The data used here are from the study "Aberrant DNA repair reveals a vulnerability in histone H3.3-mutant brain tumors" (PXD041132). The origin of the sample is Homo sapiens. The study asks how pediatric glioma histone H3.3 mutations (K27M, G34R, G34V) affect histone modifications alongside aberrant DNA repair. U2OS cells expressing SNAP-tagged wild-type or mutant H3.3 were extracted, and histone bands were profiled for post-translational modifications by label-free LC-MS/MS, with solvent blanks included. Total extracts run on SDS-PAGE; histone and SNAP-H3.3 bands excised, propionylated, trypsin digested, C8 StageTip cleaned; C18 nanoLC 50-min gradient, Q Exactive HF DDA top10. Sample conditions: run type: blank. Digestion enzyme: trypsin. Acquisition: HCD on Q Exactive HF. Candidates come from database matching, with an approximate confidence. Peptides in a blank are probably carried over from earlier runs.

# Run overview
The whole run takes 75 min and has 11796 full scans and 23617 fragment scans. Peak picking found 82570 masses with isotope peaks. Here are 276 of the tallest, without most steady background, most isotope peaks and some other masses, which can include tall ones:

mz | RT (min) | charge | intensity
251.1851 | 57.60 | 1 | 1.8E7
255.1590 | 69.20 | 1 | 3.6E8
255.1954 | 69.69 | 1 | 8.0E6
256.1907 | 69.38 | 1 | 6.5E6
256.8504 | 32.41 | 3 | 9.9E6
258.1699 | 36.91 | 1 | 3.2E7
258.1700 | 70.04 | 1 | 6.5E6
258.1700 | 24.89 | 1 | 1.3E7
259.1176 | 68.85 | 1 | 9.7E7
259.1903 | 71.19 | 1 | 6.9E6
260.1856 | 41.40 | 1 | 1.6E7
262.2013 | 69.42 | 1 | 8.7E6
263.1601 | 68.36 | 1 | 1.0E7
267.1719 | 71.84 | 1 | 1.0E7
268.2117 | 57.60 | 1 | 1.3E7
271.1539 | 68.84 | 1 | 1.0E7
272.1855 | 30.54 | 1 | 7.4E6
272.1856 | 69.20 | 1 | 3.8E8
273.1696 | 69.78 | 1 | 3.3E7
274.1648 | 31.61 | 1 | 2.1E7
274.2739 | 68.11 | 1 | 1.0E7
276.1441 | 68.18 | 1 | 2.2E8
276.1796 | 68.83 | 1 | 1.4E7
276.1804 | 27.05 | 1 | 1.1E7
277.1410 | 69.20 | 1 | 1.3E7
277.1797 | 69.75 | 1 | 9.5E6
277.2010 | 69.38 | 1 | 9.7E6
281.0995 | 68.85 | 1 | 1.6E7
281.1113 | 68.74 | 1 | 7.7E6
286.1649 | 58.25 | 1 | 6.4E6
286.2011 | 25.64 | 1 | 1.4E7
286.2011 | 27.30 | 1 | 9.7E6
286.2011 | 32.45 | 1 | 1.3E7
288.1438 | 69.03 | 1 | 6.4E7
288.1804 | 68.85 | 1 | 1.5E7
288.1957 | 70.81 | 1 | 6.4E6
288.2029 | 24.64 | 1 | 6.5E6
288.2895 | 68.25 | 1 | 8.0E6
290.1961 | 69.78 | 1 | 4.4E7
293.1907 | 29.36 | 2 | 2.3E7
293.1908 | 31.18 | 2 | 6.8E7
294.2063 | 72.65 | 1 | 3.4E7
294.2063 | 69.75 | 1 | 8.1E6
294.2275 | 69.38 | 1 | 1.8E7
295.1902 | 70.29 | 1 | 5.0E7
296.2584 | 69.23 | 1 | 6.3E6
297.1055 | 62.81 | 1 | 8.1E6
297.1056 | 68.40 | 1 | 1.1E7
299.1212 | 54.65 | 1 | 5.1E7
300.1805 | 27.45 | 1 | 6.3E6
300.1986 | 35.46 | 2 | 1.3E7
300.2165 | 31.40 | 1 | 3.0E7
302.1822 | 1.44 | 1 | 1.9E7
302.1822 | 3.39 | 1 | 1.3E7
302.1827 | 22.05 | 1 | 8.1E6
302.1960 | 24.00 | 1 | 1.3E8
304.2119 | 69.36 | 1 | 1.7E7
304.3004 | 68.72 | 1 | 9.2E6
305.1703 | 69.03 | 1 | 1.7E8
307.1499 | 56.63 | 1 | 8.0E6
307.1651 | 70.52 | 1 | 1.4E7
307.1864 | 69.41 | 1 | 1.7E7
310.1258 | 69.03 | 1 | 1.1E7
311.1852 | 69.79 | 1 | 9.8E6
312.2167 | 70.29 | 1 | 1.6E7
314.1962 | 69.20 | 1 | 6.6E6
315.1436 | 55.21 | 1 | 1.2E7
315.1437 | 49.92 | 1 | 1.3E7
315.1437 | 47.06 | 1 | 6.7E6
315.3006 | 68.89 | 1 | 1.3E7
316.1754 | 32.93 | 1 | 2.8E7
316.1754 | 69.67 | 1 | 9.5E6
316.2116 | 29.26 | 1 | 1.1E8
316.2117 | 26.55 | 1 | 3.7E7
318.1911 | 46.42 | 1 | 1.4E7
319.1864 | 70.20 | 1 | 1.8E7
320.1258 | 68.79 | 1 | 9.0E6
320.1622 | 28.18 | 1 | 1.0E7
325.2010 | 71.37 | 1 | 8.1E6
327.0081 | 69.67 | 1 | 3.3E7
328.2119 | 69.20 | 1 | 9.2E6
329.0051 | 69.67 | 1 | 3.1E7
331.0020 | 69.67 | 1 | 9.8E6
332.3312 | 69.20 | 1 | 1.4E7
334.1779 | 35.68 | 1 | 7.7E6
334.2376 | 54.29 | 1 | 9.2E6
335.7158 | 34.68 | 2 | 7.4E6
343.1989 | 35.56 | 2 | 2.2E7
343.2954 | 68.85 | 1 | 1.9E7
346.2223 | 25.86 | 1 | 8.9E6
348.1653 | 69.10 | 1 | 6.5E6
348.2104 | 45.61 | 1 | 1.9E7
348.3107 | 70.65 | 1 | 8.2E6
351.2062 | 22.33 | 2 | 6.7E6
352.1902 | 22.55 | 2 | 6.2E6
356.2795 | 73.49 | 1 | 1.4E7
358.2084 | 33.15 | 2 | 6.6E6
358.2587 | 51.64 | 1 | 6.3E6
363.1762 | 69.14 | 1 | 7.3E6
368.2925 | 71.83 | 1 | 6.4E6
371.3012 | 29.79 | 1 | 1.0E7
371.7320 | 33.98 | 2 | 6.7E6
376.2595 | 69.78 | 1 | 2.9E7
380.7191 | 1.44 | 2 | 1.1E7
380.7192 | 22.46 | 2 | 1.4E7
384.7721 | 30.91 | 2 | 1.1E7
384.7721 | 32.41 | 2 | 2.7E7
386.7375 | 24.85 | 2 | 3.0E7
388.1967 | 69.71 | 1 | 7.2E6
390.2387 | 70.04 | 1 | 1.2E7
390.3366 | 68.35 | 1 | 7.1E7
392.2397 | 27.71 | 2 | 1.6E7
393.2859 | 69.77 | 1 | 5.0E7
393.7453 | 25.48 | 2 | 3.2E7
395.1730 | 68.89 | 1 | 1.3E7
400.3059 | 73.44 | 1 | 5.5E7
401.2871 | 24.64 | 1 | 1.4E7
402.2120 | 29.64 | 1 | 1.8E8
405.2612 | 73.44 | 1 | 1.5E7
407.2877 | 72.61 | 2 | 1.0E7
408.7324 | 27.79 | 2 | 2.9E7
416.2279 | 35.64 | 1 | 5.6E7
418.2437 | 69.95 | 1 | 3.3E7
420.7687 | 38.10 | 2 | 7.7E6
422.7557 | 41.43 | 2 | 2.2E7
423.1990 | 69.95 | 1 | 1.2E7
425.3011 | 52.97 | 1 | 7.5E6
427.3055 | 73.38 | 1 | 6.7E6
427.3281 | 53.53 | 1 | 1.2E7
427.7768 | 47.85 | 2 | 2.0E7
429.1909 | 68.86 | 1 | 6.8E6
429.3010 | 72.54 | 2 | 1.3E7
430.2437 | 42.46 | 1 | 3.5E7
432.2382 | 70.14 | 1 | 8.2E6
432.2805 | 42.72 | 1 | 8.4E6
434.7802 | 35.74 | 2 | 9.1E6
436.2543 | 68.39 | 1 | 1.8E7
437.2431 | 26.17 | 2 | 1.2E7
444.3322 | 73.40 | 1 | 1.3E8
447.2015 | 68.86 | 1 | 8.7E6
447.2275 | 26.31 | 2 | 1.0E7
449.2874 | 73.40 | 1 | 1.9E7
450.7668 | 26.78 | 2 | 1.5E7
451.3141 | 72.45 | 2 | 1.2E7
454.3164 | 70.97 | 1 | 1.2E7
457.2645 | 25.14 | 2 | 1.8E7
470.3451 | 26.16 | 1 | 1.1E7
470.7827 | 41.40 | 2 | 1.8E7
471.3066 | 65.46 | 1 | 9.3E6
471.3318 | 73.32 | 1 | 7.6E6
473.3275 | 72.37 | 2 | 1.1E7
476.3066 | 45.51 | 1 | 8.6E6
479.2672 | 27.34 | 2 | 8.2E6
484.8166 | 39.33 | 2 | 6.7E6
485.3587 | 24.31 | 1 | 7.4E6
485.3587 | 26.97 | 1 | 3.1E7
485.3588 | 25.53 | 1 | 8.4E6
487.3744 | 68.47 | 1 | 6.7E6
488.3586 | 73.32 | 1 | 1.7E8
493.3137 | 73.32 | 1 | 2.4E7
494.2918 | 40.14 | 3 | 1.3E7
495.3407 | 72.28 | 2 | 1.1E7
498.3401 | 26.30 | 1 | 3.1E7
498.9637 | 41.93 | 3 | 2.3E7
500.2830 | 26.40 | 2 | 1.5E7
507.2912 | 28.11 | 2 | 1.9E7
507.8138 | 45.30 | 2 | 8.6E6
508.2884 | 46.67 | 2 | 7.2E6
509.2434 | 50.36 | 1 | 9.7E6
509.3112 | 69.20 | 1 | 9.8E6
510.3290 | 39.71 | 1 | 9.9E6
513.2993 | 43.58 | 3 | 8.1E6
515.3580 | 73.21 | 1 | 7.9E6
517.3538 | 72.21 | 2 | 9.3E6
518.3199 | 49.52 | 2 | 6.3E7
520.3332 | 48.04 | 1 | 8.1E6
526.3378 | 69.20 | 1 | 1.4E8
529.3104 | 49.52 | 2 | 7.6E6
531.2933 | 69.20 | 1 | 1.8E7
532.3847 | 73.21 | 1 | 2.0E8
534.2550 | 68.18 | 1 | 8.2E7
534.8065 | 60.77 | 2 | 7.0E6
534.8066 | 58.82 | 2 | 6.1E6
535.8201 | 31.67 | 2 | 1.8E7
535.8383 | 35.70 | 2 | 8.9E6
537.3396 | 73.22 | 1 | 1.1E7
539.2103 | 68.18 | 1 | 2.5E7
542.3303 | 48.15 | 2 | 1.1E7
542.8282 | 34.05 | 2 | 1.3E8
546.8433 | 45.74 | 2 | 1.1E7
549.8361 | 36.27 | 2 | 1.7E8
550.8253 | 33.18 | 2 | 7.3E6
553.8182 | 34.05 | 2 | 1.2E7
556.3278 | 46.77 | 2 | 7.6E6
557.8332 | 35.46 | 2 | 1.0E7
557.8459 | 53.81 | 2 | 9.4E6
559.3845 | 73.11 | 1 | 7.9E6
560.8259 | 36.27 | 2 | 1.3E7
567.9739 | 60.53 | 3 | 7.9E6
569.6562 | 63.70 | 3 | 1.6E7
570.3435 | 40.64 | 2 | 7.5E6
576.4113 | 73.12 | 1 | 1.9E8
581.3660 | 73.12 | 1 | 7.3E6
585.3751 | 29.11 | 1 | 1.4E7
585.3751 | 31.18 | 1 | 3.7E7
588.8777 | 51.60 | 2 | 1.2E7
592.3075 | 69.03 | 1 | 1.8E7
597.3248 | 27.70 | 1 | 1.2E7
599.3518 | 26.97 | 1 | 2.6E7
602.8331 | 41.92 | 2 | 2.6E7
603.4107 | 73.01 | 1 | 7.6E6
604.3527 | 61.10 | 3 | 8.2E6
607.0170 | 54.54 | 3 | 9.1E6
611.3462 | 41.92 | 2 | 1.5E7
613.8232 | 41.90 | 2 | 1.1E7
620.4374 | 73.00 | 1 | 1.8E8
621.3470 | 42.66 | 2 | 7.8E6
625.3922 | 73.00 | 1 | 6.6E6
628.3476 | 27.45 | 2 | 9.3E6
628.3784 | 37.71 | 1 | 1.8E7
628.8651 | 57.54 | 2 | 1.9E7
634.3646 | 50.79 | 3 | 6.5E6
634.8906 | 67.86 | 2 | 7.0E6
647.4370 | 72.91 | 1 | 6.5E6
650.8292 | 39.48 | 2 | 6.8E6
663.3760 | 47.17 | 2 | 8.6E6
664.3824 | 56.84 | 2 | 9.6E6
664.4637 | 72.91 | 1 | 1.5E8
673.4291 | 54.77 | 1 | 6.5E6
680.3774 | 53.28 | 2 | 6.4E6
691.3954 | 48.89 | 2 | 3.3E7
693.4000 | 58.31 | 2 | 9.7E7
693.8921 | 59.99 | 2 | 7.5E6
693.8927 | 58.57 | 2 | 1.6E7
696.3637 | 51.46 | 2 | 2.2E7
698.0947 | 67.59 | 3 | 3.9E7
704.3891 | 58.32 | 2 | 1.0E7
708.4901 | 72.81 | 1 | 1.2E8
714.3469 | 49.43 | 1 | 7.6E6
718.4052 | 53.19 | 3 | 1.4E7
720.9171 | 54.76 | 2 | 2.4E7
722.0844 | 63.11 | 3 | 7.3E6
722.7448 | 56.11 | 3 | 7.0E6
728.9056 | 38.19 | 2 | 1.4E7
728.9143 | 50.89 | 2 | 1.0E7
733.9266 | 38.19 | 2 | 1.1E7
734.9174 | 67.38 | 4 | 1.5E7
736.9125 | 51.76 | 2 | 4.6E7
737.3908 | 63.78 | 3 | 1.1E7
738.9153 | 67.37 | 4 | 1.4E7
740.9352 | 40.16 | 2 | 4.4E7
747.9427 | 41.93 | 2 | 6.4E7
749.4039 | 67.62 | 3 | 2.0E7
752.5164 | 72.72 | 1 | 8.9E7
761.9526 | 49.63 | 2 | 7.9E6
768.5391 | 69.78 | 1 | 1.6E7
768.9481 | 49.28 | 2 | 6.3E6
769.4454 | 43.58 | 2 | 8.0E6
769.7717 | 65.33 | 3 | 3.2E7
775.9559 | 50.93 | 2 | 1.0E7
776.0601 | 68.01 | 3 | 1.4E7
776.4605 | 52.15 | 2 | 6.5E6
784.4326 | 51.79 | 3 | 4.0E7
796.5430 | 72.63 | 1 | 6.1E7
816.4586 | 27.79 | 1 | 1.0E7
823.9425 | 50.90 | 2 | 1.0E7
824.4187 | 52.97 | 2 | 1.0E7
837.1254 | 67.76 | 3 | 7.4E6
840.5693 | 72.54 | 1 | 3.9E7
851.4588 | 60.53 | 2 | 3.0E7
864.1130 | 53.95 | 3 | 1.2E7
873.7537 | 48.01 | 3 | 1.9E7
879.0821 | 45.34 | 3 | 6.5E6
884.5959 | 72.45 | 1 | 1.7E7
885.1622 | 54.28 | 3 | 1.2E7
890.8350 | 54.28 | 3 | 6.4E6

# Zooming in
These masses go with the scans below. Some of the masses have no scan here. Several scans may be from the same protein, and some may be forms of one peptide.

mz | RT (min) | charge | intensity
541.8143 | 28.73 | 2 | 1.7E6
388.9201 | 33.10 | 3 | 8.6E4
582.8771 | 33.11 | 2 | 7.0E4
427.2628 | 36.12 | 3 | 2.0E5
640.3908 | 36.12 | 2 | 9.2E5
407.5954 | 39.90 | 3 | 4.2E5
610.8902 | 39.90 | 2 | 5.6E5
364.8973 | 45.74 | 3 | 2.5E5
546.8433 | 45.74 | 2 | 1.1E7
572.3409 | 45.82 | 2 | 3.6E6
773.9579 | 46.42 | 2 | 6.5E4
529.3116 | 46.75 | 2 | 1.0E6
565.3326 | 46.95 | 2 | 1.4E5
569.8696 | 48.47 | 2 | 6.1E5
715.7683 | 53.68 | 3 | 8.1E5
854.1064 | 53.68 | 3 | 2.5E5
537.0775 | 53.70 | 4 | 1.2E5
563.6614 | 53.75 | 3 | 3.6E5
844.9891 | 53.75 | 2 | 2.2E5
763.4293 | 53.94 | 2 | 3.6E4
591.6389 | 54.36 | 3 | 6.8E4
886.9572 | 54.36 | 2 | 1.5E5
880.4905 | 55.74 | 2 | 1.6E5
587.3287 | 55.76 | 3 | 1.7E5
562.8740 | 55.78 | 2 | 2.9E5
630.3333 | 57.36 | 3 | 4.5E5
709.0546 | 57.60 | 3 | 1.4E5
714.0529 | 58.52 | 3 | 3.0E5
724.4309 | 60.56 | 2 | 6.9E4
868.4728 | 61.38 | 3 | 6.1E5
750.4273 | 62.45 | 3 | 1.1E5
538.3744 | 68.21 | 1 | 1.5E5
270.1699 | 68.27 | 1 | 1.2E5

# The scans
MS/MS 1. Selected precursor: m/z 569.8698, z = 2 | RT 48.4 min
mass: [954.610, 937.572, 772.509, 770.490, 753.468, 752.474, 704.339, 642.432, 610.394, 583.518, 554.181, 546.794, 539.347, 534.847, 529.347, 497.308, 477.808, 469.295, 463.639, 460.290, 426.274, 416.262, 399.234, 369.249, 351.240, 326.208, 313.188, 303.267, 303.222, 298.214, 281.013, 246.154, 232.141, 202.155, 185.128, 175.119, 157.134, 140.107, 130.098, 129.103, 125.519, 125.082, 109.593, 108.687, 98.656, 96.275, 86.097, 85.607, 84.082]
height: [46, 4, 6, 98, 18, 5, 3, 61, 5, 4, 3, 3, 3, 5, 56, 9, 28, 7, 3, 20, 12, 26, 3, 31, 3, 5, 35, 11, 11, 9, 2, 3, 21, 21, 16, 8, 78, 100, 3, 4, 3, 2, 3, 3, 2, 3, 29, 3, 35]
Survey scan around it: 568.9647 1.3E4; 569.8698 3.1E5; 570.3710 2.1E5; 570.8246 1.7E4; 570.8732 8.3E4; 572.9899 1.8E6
Proposed peptide: AIK(+56.03)QIIK(+56.03)GR, probability 0.90
Identified fragments: imm(L/I) at 86.10 | a2 at 157.13 | y1 at 175.12 | b2 at 185.13 | y2 at 232.14 | int(IK(+56.03)) at 298.21 | int(K(+56.03)Q) at 313.19 | b3-H2O at 351.24 | b3 at 369.25 | y3-NH3 at 399.23 | y3 at 416.26 | int(IK(+56.03)Q) at 426.27 | y7-NH3++ at 469.30 | y7++ at 477.81 | b4 at 497.31 | y4 at 529.35 | b5 at 610.39 | y5 at 642.43 | y6-NH3 at 753.47 | y6 at 770.49 | y7 at 954.61

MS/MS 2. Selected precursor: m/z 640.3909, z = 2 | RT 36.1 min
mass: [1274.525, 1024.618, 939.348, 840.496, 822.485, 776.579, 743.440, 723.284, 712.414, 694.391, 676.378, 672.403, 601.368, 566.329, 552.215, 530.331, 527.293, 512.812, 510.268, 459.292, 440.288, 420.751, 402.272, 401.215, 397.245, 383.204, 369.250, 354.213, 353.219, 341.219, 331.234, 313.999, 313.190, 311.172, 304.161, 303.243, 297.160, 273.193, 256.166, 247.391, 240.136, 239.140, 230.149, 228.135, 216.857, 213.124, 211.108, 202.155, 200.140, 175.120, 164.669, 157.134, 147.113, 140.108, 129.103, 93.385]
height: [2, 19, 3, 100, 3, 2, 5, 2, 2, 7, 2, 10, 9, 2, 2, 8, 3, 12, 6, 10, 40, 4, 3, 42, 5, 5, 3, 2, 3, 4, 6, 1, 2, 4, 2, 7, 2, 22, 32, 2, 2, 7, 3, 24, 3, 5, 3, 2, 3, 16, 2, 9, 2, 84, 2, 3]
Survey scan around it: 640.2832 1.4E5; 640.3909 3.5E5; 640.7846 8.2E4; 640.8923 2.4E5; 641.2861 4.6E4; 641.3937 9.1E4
Proposed peptide: LNLVAPAIK(+56.03)ER, probability 0.85
Identified fragments: y1 at 175.12 | a2 at 200.14 | b2-NH3 at 211.11 | b2 at 228.14 | int(APA) at 240.14 | y2 at 304.16 | b3 at 341.22 | int(APAI) at 353.22 | int(AIK(+56.03)) at 369.25 | y7++ at 420.75 | b4 at 440.29 | y4 at 601.37 | y5 at 672.40 | y7-H2O at 822.49 | y7 at 840.50

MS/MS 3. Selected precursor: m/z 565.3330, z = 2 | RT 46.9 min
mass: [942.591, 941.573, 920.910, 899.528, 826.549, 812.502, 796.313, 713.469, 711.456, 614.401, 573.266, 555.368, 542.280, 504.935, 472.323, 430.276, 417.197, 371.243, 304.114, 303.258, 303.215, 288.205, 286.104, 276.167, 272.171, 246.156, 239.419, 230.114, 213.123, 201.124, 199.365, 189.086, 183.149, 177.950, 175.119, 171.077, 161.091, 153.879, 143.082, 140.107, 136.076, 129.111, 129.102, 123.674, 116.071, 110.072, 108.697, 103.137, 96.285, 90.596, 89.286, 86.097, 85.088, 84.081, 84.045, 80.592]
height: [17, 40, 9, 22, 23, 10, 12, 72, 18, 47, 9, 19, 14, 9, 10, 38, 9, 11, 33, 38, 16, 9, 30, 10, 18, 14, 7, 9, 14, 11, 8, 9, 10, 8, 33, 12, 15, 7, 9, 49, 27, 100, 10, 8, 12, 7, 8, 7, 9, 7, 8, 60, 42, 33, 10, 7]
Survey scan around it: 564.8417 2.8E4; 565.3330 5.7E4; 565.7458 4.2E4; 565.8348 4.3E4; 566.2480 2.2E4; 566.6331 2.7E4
Proposed peptide: STDIVK(+56.03)AIAR, probability 0.90
Identified fragments: imm(L/I) at 86.10 | a2 at 161.09 | b2-H2O at 171.08 | y1 at 175.12 | b2 at 189.09 | y2 at 246.16 | b3-H2O at 286.10 | b3 at 304.11 | b4 at 417.20 | y4 at 430.28 | y5 at 614.40 | y6 at 713.47 | y7 at 826.55 | y8 at 941.57

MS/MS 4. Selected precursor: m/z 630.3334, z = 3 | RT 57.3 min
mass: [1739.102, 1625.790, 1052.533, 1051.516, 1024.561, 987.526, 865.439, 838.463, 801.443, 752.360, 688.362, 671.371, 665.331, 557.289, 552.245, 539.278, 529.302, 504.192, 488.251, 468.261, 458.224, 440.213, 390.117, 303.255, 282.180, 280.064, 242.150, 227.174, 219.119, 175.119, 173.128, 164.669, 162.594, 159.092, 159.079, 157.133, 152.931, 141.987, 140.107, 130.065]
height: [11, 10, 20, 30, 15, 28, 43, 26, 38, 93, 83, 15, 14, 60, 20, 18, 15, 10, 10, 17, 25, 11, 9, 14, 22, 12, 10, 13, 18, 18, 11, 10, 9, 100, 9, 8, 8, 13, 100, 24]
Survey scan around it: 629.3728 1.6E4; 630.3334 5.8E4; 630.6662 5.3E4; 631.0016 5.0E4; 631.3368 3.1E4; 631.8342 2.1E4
Proposed peptide: (+56.03)-KGTDVPK(+56.03)WISIM(+15.99)TER, probability 0.70 / K(+56.03)GTDVPK(+56.03)WISIM(+15.99)TER, probability 0.20
The fragments leave the site open.
Identified fragments (best match): a1 at 157.13 | imm(W) at 159.09 | y1 at 175.12 | b2 at 242.15 | int(PK(+56.03)) at 282.18 | b4-H2O at 440.21 | b4 at 458.22 | int(PK(+56.03)W) at 468.26 | b5-H2O at 539.28 | y4 at 552.25 | b5 at 557.29 | y5 at 665.33 | y6-CH4SO at 688.36 | y6 at 752.36 | y7-CH4SO at 801.44 | b7 at 838.46 | y7 at 865.44 | y8-CH4SO at 987.53 | b8 at 1024.56 | y8 at 1051.52

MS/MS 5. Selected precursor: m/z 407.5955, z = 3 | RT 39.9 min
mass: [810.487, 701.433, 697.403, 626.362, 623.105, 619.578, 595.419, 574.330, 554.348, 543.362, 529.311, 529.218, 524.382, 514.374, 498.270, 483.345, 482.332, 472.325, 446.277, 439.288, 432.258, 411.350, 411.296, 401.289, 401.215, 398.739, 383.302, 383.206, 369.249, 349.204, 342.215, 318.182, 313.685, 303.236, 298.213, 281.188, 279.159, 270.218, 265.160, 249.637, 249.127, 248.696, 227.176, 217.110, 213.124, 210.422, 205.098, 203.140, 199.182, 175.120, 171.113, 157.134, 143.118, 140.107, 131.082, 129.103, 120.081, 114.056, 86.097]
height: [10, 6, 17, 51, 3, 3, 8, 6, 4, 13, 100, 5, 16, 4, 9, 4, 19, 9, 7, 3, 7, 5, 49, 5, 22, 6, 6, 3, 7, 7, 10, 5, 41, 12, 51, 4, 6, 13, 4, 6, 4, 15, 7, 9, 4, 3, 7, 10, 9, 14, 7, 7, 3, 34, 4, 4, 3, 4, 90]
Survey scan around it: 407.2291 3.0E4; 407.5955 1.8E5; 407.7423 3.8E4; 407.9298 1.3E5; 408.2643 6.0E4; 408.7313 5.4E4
Proposed peptide: IK(+56.03)IIAPPERK, probability 0.90
Identified fragments: imm(L/I) at 86.10 | y1-H2O at 129.10 | int(II-CO) at 199.18 | int(II) at 227.18 | y4++ at 265.16 | a2 at 270.22 | b2-NH3 at 281.19 | b2 at 298.21 | y5++ at 313.69 | y6++ at 349.20 | int(PER) at 383.21 | a3 at 383.30 | b3 at 411.30 | y3 at 432.26 | int(K(+56.03)IIA) at 482.33 | b4 at 524.38 | y4 at 529.31 | y9++ at 554.35 | b5 at 595.42 | y5 at 626.36 | y6 at 697.40 | y7 at 810.49

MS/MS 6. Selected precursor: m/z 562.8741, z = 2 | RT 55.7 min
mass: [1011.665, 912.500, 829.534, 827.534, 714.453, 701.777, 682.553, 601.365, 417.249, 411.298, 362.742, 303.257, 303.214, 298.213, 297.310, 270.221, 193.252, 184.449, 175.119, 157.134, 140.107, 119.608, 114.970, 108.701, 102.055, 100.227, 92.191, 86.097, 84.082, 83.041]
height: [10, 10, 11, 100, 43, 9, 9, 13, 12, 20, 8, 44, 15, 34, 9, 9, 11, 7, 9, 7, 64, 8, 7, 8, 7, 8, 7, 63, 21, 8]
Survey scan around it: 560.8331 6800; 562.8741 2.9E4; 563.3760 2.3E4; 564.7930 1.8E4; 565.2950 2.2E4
Proposed peptide: LK(+56.03)LLK(+56.03)LER, probability 0.90
Identified fragments: imm(L/I) at 86.10 | imm(E) at 102.06 | y1 at 175.12 | a2 at 270.22 | b2 at 298.21 | b3 at 411.30 | y3 at 417.25 | y4 at 601.37 | y5 at 714.45 | y6 at 827.53 | y7 at 1011.67

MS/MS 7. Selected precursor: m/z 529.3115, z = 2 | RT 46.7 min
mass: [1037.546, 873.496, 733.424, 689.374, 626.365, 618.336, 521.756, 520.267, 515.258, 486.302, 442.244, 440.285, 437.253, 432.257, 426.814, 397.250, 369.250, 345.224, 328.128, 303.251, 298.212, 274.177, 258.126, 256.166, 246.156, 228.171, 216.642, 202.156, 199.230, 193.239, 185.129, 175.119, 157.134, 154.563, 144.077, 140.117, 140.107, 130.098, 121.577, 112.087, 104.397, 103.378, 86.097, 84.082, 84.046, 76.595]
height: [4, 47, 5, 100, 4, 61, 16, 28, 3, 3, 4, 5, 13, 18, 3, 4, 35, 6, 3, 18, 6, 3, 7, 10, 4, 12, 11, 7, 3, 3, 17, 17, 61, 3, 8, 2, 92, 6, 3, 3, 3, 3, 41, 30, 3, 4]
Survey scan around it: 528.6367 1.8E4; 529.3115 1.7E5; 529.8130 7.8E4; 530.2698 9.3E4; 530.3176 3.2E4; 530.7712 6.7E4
Proposed peptide: ALK(+56.03)AWSVAR, probability 0.90
Identified fragments: imm(L/I) at 86.10 | imm(R-NH3) at 112.09 | a2 at 157.13 | y1 at 175.12 | b2 at 185.13 | int(K(+56.03)A-CO) at 228.17 | y2 at 246.16 | int(K(+56.03)A) at 256.17 | int(AW) at 258.13 | int(LK(+56.03)) at 298.21 | y3 at 345.22 | b3 at 369.25 | y4 at 432.26 | y7++ at 437.25 | b4 at 440.29 | int(K(+56.03)AW) at 442.24 | y5 at 618.34 | b5 at 626.37 | y6 at 689.37 | y7 at 873.50

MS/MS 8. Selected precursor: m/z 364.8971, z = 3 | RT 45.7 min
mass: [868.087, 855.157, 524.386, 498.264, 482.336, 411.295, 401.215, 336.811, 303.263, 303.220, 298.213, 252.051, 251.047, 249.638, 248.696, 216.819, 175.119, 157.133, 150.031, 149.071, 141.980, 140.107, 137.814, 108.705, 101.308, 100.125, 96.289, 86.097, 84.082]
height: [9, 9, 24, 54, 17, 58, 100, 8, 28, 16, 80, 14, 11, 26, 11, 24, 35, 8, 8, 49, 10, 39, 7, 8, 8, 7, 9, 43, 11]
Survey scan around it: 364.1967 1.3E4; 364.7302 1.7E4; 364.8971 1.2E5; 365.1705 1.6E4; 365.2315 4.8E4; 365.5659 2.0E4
Relative to scan 5, the neutral mass is about 128.10 Da lighter. Recurring here: that scan's b2, b3 and b4. Moved by the same mass, divided by the ion's charge: that scan's y4 to 401.22 (y3 here), y5 to 498.26 (y4 here), y5++ to 249.64 (y4++ here).
Proposed peptide: IK(+56.03)IIAPPER, probability 0.85
Identified fragments: imm(L/I) at 86.10 | y1 at 175.12 | y4++ at 249.64 | b2 at 298.21 | y3 at 401.22 | b3 at 411.30 | int(K(+56.03)IIA) at 482.34 | y4 at 498.26 | b4 at 524.39

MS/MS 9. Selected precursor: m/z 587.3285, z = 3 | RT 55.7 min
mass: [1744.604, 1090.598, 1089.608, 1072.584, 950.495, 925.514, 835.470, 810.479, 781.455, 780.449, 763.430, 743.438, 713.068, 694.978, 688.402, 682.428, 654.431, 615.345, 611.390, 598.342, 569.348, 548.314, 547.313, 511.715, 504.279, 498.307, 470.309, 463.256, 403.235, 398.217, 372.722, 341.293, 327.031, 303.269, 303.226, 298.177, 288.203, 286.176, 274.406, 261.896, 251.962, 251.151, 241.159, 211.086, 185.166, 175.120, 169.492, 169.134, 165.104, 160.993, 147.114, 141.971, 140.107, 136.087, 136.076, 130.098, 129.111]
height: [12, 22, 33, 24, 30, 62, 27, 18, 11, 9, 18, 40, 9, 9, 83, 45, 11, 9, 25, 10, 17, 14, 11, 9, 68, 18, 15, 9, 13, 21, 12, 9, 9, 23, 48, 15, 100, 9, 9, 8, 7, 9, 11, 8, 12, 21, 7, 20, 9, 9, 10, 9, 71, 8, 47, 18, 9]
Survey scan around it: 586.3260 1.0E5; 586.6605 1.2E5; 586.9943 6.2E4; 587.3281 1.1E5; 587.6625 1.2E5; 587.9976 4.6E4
Proposed peptide: LVREIAQDFK(+56.03)TDLR, probability 0.90
Identified fragments: y1 at 175.12 | a2 at 185.17 | int(K(+56.03)T) at 286.18 | y2 at 288.20 | y3 at 403.24 | b8++ at 463.26 | a4 at 470.31 | b4 at 498.31 | y4 at 504.28 | b5 at 611.39 | a6 at 654.43 | b6 at 682.43 | y5 at 688.40 | b7 at 810.48 | y6 at 835.47 | b8 at 925.51 | y7 at 950.50 | b9 at 1072.58

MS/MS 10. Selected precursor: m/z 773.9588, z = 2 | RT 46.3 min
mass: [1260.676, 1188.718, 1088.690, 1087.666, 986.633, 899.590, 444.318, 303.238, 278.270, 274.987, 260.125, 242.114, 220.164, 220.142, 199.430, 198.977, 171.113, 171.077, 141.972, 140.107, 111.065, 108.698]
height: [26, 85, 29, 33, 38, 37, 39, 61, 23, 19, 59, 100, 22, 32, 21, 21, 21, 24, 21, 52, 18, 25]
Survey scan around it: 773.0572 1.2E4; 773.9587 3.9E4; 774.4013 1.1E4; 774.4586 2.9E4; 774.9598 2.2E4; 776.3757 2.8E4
Proposed peptide: STAVTTSSAK(+56.03)IK(+56.03)LK, probability 0.30 / STAVTTSSAK(+56.03)IKLK(+56.03), probability 0.05
The fragments leave the site open.
Identified fragments (best match): b2-H2O at 171.08 | int(AV) at 171.11 | b3-H2O at 242.11 | b3 at 260.13 | y3 at 444.32 | y7 at 899.59 | y8 at 986.63 | y9 at 1087.67 | y10 at 1188.72

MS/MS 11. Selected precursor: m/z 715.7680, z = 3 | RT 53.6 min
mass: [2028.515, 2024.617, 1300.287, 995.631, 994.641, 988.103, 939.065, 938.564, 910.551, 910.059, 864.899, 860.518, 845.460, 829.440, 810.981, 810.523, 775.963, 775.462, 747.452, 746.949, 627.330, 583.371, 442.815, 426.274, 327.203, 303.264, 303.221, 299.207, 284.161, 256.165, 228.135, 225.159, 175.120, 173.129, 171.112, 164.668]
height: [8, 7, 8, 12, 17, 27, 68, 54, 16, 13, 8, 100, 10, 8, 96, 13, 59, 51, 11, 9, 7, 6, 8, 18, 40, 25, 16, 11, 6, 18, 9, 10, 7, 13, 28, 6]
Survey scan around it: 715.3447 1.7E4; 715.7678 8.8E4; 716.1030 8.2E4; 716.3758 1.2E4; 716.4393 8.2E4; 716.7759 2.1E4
Proposed peptide: AVVGVVAGGGRIDK(+56.03)PILK(+56.03)AGR, probability 0.90
Identified fragments: b2 at 171.11 | y1 at 175.12 | int(VAG) at 228.14 | int(K(+56.03)A) at 256.17 | a4 at 299.21 | b4 at 327.20 | b5 at 426.27 | y13++ at 746.95 | y13++ M+1 at 747.45 | y14++ at 775.46 | y14++ M+1 at 775.96 | y7 at 810.52 | y15++ at 810.98 | y16++ at 860.52 | y17++ at 910.06 | y18++ at 938.56 | y18++ M+1 at 939.07 | y19++ at 988.10 | y8 at 994.64

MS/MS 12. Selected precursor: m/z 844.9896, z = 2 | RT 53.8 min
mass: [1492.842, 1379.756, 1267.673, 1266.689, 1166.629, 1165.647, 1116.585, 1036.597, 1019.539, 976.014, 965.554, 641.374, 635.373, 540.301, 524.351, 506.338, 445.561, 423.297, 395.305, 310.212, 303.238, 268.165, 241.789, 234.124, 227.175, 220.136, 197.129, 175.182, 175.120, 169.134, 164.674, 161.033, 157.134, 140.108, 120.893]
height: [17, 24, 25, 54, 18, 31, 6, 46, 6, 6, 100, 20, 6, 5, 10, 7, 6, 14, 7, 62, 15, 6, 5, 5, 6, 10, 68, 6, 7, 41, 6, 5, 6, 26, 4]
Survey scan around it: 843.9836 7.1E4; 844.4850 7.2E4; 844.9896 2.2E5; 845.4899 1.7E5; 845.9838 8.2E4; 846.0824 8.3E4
Proposed peptide: PVLLTEAPLNPK(+56.03)ANR, probability 0.90
Identified fragments: a2 at 169.13 | y1 at 175.12 | b2 at 197.13 | int(LL) at 227.18 | b3 at 310.21 | a4 at 395.31 | b4 at 423.30 | b5-H2O at 506.34 | b5 at 524.35 | b6-H2O at 635.37 | y5 at 641.37 | y8 at 965.55 | y9 at 1036.60 | y10 at 1165.65 | y11 at 1266.69 | y12 at 1379.76 | y13 at 1492.84

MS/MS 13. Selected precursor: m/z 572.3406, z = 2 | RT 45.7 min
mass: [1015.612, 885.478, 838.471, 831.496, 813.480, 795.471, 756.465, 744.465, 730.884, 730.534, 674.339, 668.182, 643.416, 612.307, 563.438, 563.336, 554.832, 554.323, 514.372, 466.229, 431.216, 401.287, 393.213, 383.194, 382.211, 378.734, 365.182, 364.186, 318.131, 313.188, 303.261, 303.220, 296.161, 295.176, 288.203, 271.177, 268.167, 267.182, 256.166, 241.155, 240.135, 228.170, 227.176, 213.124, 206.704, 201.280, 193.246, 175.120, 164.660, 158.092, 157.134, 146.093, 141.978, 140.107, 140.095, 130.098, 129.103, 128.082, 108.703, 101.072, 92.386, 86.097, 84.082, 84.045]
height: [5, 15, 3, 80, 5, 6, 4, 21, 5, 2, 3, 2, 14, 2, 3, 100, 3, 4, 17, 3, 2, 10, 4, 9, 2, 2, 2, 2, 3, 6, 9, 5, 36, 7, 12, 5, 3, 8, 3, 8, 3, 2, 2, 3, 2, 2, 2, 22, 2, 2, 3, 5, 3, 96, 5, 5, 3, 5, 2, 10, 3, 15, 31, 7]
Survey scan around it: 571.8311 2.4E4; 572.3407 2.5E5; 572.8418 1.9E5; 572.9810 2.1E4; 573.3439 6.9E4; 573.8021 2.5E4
Proposed peptide: QK(+56.03)STELLIR, probability 0.90
Identified fragments: imm(E-H2O) at 84.05 | imm(L/I) at 86.10 | a1 at 101.07 | y1-NH3 at 158.09 | y1 at 175.12 | int(LL) at 227.18 | y2-NH3 at 271.18 | y2 at 288.20 | b2-H2O at 295.18 | b2-NH3 at 296.16 | b2 at 313.19 | int(STE) at 318.13 | b3-H2O at 382.21 | b3-NH3 at 383.19 | y3 at 401.29 | int(STEL) at 431.22 | y4 at 514.37 | precursor-H2O++ at 563.34 | b5-H2O at 612.31 | y5 at 643.42 | y6 at 744.47 | y7-H2O at 813.48 | y7 at 831.50 | b7-H2O at 838.47 | y8 at 1015.61

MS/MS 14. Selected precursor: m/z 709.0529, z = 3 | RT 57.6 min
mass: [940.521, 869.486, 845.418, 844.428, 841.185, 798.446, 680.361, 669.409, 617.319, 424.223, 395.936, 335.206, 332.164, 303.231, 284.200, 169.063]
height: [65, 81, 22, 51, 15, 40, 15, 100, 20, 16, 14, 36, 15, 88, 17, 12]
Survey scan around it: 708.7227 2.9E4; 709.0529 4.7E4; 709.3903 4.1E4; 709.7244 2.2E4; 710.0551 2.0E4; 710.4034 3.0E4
Proposed peptide: MIASQVVDINLAAEPK(+56.03)VNR via the M+1 peak, probability 0.30 / MIASQVVDIN(+0.98)LAAEPK(+56.03)VNR, probability 0.05
Deamidation and a 13C precursor both add about 1 Da.
Identified fragments (best match): int(K(+56.03)V) at 284.20 | y5++ at 335.21 | y5 at 669.41 | y6 at 798.45 | b8 at 844.43 | y7 at 869.49 | y8 at 940.52

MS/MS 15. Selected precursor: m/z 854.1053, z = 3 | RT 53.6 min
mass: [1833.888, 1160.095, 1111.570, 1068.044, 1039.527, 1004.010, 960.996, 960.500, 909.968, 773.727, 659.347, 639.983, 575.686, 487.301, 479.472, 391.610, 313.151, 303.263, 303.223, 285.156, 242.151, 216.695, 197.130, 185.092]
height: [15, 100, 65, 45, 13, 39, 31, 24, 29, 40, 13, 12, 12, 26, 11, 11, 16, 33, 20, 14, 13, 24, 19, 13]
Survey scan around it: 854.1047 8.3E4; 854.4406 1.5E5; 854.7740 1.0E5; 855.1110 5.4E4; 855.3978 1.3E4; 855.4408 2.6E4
Proposed peptide: AAVPSGASTGIYEALELRDGDK(+56.03)QR, probability 0.40
Identified fragments: int(PS) at 185.09 | int(VP) at 197.13 | b3 at 242.15 | int(PSGA) at 313.15 | y3 at 487.30 | y5 at 659.35 | y21+++ at 773.73 | y15++ at 909.97 | y16++ at 960.50 | y16++ M+1 at 961.00 | y17++ at 1004.01 | y18++ at 1039.53 | y19++ at 1068.04 | y20++ at 1111.57 | y21++ at 1160.10

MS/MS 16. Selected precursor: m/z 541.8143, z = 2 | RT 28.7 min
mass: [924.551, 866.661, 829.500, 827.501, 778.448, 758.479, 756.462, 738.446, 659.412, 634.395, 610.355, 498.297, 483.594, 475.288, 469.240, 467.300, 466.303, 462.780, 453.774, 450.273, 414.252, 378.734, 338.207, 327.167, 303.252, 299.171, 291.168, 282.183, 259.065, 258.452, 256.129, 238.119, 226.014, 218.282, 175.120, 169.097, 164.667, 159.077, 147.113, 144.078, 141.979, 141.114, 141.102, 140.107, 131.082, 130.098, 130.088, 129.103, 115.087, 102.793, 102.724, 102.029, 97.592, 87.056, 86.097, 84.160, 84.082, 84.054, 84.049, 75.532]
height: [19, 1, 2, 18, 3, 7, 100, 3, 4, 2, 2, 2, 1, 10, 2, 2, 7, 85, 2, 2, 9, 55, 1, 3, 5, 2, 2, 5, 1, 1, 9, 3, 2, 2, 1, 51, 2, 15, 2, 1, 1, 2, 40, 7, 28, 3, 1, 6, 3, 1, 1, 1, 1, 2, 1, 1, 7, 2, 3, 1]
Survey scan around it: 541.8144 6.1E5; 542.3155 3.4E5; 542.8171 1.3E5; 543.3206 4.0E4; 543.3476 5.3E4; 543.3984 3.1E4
Proposed peptide: SAPAPK(+56.03)K(+56.03)GSK, probability 0.90
Identified fragments: imm(K-NH3) at 84.08 | y1-H2O at 129.10 | y1-NH3 at 130.09 | a2 at 131.08 | int(AP-CO) at 141.10 | y1 at 147.11 | b2 at 159.08 | int(AP) at 169.10 | b3-H2O at 238.12 | b3 at 256.13 | int(PK(+56.03)) at 282.18 | y3 at 291.17 | a4 at 299.17 | b4 at 327.17 | y6++ at 378.73 | y7++ at 414.25 | int(PAPK(+56.03)) at 450.27 | y8-H2O++ at 453.77 | y8++ at 462.78 | int(PK(+56.03)K(+56.03)) at 466.30 | y4 at 475.29 | y9++ at 498.30 | int(PK(+56.03)K(+56.03)GS) at 610.36 | int(PAPK(+56.03)K(+56.03)) at 634.40 | y5 at 659.41 | y6-H2O at 738.45 | y6 at 756.46 | y7 at 827.50 | y8 at 924.55

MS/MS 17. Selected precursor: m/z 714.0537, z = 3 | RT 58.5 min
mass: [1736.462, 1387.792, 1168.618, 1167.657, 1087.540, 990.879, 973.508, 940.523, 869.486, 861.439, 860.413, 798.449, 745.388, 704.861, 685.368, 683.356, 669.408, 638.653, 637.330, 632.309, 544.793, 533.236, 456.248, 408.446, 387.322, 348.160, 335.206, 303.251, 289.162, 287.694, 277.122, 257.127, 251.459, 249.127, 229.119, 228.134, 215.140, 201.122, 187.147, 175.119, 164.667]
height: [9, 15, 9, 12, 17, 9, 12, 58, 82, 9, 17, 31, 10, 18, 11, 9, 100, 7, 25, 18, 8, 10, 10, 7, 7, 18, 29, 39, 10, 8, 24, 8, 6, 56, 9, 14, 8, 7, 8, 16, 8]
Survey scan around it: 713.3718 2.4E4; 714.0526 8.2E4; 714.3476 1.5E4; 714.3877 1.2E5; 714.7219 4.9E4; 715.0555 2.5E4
Proposed peptide: M(+15.99)IASQVVDINLAAEPK(+56.03)VNR, probability 0.90
Identified fragments: y1 at 175.12 | int(DI-CO) at 201.12 | int(QV) at 228.13 | int(DI) at 229.12 | y2 at 289.16 | y5++ at 335.21 | int(DINL) at 456.25 | y5 at 669.41 | b7 at 745.39 | y6 at 798.45 | b8 at 860.41 | y7 at 869.49 | y8 at 940.52 | b9 at 973.51 | b10 at 1087.54 | y10 at 1167.66

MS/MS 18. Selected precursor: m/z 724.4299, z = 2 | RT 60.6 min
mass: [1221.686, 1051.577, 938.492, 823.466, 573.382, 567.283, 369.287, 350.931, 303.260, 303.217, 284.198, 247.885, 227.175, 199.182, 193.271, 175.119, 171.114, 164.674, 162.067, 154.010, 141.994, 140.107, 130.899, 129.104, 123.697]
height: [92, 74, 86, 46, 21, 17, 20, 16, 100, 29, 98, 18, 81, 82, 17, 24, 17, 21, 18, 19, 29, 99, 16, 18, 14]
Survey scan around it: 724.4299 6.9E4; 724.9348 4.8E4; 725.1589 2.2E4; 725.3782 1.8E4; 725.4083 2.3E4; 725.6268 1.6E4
Proposed peptide: ILGLLDAYLK(+72.02)TR, probability 0.75
Identified fragments: int(LG) at 171.11 | y1 at 175.12 | a2 at 199.18 | b2 at 227.18 | b3 at 284.20 | y6 at 823.47 | y7 at 938.49 | y8 at 1051.58 | y10 at 1221.69

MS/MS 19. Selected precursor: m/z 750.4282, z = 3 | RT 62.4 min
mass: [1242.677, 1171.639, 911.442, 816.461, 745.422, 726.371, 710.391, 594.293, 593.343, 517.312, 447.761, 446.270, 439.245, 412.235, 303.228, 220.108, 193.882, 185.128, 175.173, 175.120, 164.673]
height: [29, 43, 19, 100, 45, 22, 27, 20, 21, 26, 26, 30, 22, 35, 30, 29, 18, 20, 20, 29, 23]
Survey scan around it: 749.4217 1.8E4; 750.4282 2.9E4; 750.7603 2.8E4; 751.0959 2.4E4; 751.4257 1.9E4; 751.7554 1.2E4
Proposed peptide: QASPNIVIALAGNK(+56.03)ADLASK(+56.03)R, probability 0.40
Identified fragments: y1 at 175.12 | int(IA) at 185.13 | y3 at 446.27 | y4 at 517.31 | b6-NH3 at 594.29 | b7 at 710.39 | y6 at 745.42 | y7 at 816.46 | y10 at 1171.64 | y11 at 1242.68

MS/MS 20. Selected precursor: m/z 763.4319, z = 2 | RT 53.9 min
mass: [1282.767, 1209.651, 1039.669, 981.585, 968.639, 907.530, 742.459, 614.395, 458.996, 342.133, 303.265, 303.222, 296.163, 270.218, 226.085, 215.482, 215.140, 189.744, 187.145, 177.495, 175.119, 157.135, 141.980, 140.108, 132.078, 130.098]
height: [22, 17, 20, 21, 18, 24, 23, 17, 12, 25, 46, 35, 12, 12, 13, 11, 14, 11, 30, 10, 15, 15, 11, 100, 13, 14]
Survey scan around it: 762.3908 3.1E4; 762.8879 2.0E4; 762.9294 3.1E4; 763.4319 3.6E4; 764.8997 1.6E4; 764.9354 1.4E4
Proposed peptide: NQNEALLQAIK(+56.03)AR via the M+1 peak, probability 0.90
Identified fragments: y1 at 175.12 | b2-NH3 at 226.09 | y5 at 614.40 | y6 at 742.46 | y8 at 968.64 | y9 at 1039.67 | y11 at 1282.77

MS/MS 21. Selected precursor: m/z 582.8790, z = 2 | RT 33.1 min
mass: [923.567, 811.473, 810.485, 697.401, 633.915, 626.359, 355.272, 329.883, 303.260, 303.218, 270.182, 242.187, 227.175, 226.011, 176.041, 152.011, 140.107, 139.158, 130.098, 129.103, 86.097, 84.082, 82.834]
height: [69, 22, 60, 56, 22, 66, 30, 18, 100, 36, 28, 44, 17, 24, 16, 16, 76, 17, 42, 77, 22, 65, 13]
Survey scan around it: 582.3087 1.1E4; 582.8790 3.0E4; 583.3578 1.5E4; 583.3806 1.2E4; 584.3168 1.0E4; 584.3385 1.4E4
Compared with scan 5, this peptide measures about 56.02 Da lighter. Recurring here: that scan's y5, y6 and y7. Moved by the same mass: that scan's b2 to 242.19, b3 to 355.27.
Proposed peptide: IKIIAPPERK, probability 0.99
Identified fragments: imm(K-NH3) at 84.08 | imm(L/I) at 86.10 | y1-H2O at 129.10 | int(II) at 227.18 | b2 at 242.19 | y2 at 303.22 | b3 at 355.27 | y5 at 626.36 | y6 at 697.40 | y7 at 810.49 | y8 at 923.57

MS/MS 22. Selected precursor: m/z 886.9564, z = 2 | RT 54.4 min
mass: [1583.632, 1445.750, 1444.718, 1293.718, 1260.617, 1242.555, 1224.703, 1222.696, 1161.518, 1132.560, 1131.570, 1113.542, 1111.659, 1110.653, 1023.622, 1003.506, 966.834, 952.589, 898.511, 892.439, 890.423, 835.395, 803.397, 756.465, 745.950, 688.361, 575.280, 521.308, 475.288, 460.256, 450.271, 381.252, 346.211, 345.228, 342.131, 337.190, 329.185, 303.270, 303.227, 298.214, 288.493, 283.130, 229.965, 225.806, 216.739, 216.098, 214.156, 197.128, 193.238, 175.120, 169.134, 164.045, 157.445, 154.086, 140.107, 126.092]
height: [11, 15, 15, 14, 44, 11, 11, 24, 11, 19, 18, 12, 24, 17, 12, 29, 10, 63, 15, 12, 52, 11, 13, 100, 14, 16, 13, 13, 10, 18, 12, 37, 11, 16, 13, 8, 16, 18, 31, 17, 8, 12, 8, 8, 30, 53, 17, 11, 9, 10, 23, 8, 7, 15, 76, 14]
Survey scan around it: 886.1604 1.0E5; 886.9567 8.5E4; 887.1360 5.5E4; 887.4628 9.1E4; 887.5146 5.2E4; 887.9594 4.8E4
Proposed peptide: SQLK(+56.03)EQISDIDDAVR, probability 0.90
Identified fragments: y1 at 175.12 | b2 at 216.10 | b3 at 329.19 | y3 at 345.23 | y4 at 460.26 | y5 at 575.28 | y6 at 688.36 | y7 at 803.40 | y8 at 890.42 | y9 at 1003.51 | y10-H2O at 1113.54 | y10 at 1131.57 | y11 at 1260.62 | y12 at 1444.72

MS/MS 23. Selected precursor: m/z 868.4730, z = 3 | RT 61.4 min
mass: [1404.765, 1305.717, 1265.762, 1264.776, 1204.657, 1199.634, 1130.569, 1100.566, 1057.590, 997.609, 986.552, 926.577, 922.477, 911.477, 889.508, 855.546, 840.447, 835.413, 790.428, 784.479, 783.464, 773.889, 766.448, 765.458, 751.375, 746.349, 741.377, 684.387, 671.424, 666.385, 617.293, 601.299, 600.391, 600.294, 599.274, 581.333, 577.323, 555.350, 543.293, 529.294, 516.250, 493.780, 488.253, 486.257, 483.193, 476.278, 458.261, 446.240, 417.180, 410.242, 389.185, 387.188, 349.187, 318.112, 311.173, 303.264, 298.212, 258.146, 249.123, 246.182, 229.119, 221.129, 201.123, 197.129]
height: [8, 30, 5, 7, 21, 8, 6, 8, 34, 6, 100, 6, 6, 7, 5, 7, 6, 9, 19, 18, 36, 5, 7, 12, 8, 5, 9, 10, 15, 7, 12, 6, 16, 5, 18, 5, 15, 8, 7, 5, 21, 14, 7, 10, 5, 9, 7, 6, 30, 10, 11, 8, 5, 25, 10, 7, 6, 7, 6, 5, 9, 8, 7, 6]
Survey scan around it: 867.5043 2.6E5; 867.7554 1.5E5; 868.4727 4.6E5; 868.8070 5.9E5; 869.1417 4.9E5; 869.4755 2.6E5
Proposed peptide: VETGVLK(+72.02)PGM(+15.99)VVTFAPVNVTTEVK, probability 0.70
Identified fragments: int(PV) at 197.13 | a2 at 201.12 | int(TF-CO) at 221.13 | b2 at 229.12 | y2 at 246.18 | int(TF) at 249.12 | int(TGV) at 258.15 | int(PVN) at 311.17 | b4 at 387.19 | int(PVNV) at 410.24 | y4-H2O at 458.26 | y4 at 476.28 | b5 at 486.26 | y9++ at 493.78 | y10++ at 529.29 | y5 at 577.32 | b6-H2O at 581.33 | int(PGM(+15.99)VVT) at 601.30 | y7 at 790.43 | y8 at 889.51 | y9 at 986.55 | y10 at 1057.59 | b10 at 1100.57 | b11 at 1199.63 | y11 at 1204.66 | y12 at 1305.72 | y13 at 1404.77

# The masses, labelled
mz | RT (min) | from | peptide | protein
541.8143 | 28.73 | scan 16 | SAPAPK(+56.03)K(+56.03)GSK | H2BC5 (or a close relative)
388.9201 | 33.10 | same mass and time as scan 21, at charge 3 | IKIIAPPERK | ACTG1 (or a close relative)
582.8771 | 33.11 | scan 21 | IKIIAPPERK | ACTG1 (or a close relative)
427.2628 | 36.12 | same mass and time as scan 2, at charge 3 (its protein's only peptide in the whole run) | LNLVAPAIK(+56.03)ER | GADL1 (rests on one peptide)
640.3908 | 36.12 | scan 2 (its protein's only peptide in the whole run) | LNLVAPAIK(+56.03)ER | GADL1 (rests on one peptide)
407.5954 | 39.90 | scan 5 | IK(+56.03)IIAPPERK | ACTG1 (or a close relative)
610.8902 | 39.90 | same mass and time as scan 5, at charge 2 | IK(+56.03)IIAPPERK | ACTG1 (or a close relative)
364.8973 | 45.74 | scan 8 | IK(+56.03)IIAPPER | ACTG1 (or a close relative)
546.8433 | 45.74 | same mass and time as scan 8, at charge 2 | IK(+56.03)IIAPPER | ACTG1 (or a close relative)
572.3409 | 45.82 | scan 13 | QK(+56.03)STELLIR | H3C1 (or a close relative)
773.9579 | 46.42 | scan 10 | STAVTTSSAK(+56.03)IK(+56.03)LK (only a guess) | RALY, if the peptide is right
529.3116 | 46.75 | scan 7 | ALK(+56.03)AWSVAR | ALB of Bos taurus, a contaminant
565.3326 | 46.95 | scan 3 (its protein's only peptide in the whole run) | STDIVK(+56.03)AIAR | NDUFV1 (rests on one peptide)
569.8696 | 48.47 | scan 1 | AIK(+56.03)QIIK(+56.03)GR | EIF4A3
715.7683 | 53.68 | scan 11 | AVVGVVAGGGRIDK(+56.03)PILK(+56.03)AGR | RPL8
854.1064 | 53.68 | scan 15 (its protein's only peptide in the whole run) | AAVPSGASTGIYEALELRDGDK(+56.03)QR (only a guess) | ENO2, if the peptide is right (rests on one peptide)
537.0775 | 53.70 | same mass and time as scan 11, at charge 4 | AVVGVVAGGGRIDK(+56.03)PILK(+56.03)AGR | RPL8
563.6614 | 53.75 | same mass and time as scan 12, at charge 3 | PVLLTEAPLNPK(+56.03)ANR | ACTG1 (or a close relative)
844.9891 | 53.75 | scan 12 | PVLLTEAPLNPK(+56.03)ANR | ACTG1 (or a close relative)
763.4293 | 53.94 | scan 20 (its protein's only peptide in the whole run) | NQNEALLQAIK(+56.03)AR via the M+1 peak | TTC4 (rests on one peptide)
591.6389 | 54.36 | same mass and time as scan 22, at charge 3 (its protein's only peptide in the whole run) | SQLK(+56.03)EQISDIDDAVR | SUB1 (rests on one peptide)
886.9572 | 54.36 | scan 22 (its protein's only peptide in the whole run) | SQLK(+56.03)EQISDIDDAVR | SUB1 (rests on one peptide)
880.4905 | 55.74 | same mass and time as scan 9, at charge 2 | LVREIAQDFK(+56.03)TDLR | H3C1 (or a close relative)
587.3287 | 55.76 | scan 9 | LVREIAQDFK(+56.03)TDLR | H3C1 (or a close relative)
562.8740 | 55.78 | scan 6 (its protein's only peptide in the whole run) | LK(+56.03)LLK(+56.03)LER | PSMC1 (rests on one peptide)
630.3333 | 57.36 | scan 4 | (+56.03)-KGTDVPK(+56.03)WISIM(+15.99)TER (site uncertain) | ANXA2 (or a close relative)
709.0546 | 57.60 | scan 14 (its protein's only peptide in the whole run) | MIASQVVDINLAAEPK(+56.03)VNR via the M+1 peak (only a guess) | HNRNPCL1 (or a close relative), if the peptide is right (rests on one peptide)
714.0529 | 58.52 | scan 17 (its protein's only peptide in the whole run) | M(+15.99)IASQVVDINLAAEPK(+56.03)VNR | HNRNPCL1 (or a close relative) (rests on one peptide)
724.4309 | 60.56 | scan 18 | ILGLLDAYLK(+72.02)TR (uncertain) | EEF1G, if the peptide is right
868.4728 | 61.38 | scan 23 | VETGVLK(+72.02)PGM(+15.99)VVTFAPVNVTTEVK (uncertain) | EEF1A1 (or a close relative), if the peptide is right
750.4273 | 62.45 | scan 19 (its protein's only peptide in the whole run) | QASPNIVIALAGNK(+56.03)ADLASK(+56.03)R (only a guess) | RAB5C, if the peptide is right (rests on one peptide)
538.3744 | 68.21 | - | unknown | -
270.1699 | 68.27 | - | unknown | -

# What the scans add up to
- Scans 5, 8, 12 and 21: 3 peptides of Actin, cytoplasmic 2 (ACTG1, P63261). These scans cover residues 102-116 and 327-336 of its 375 residues. Each could also come from a close relative.
- Scans 9 and 13: 2 peptides of Histone H3.1 (H3C1, P68431). These scans cover residues 56-64 and 71-84 of its 136 residues. Each could also come from a close relative.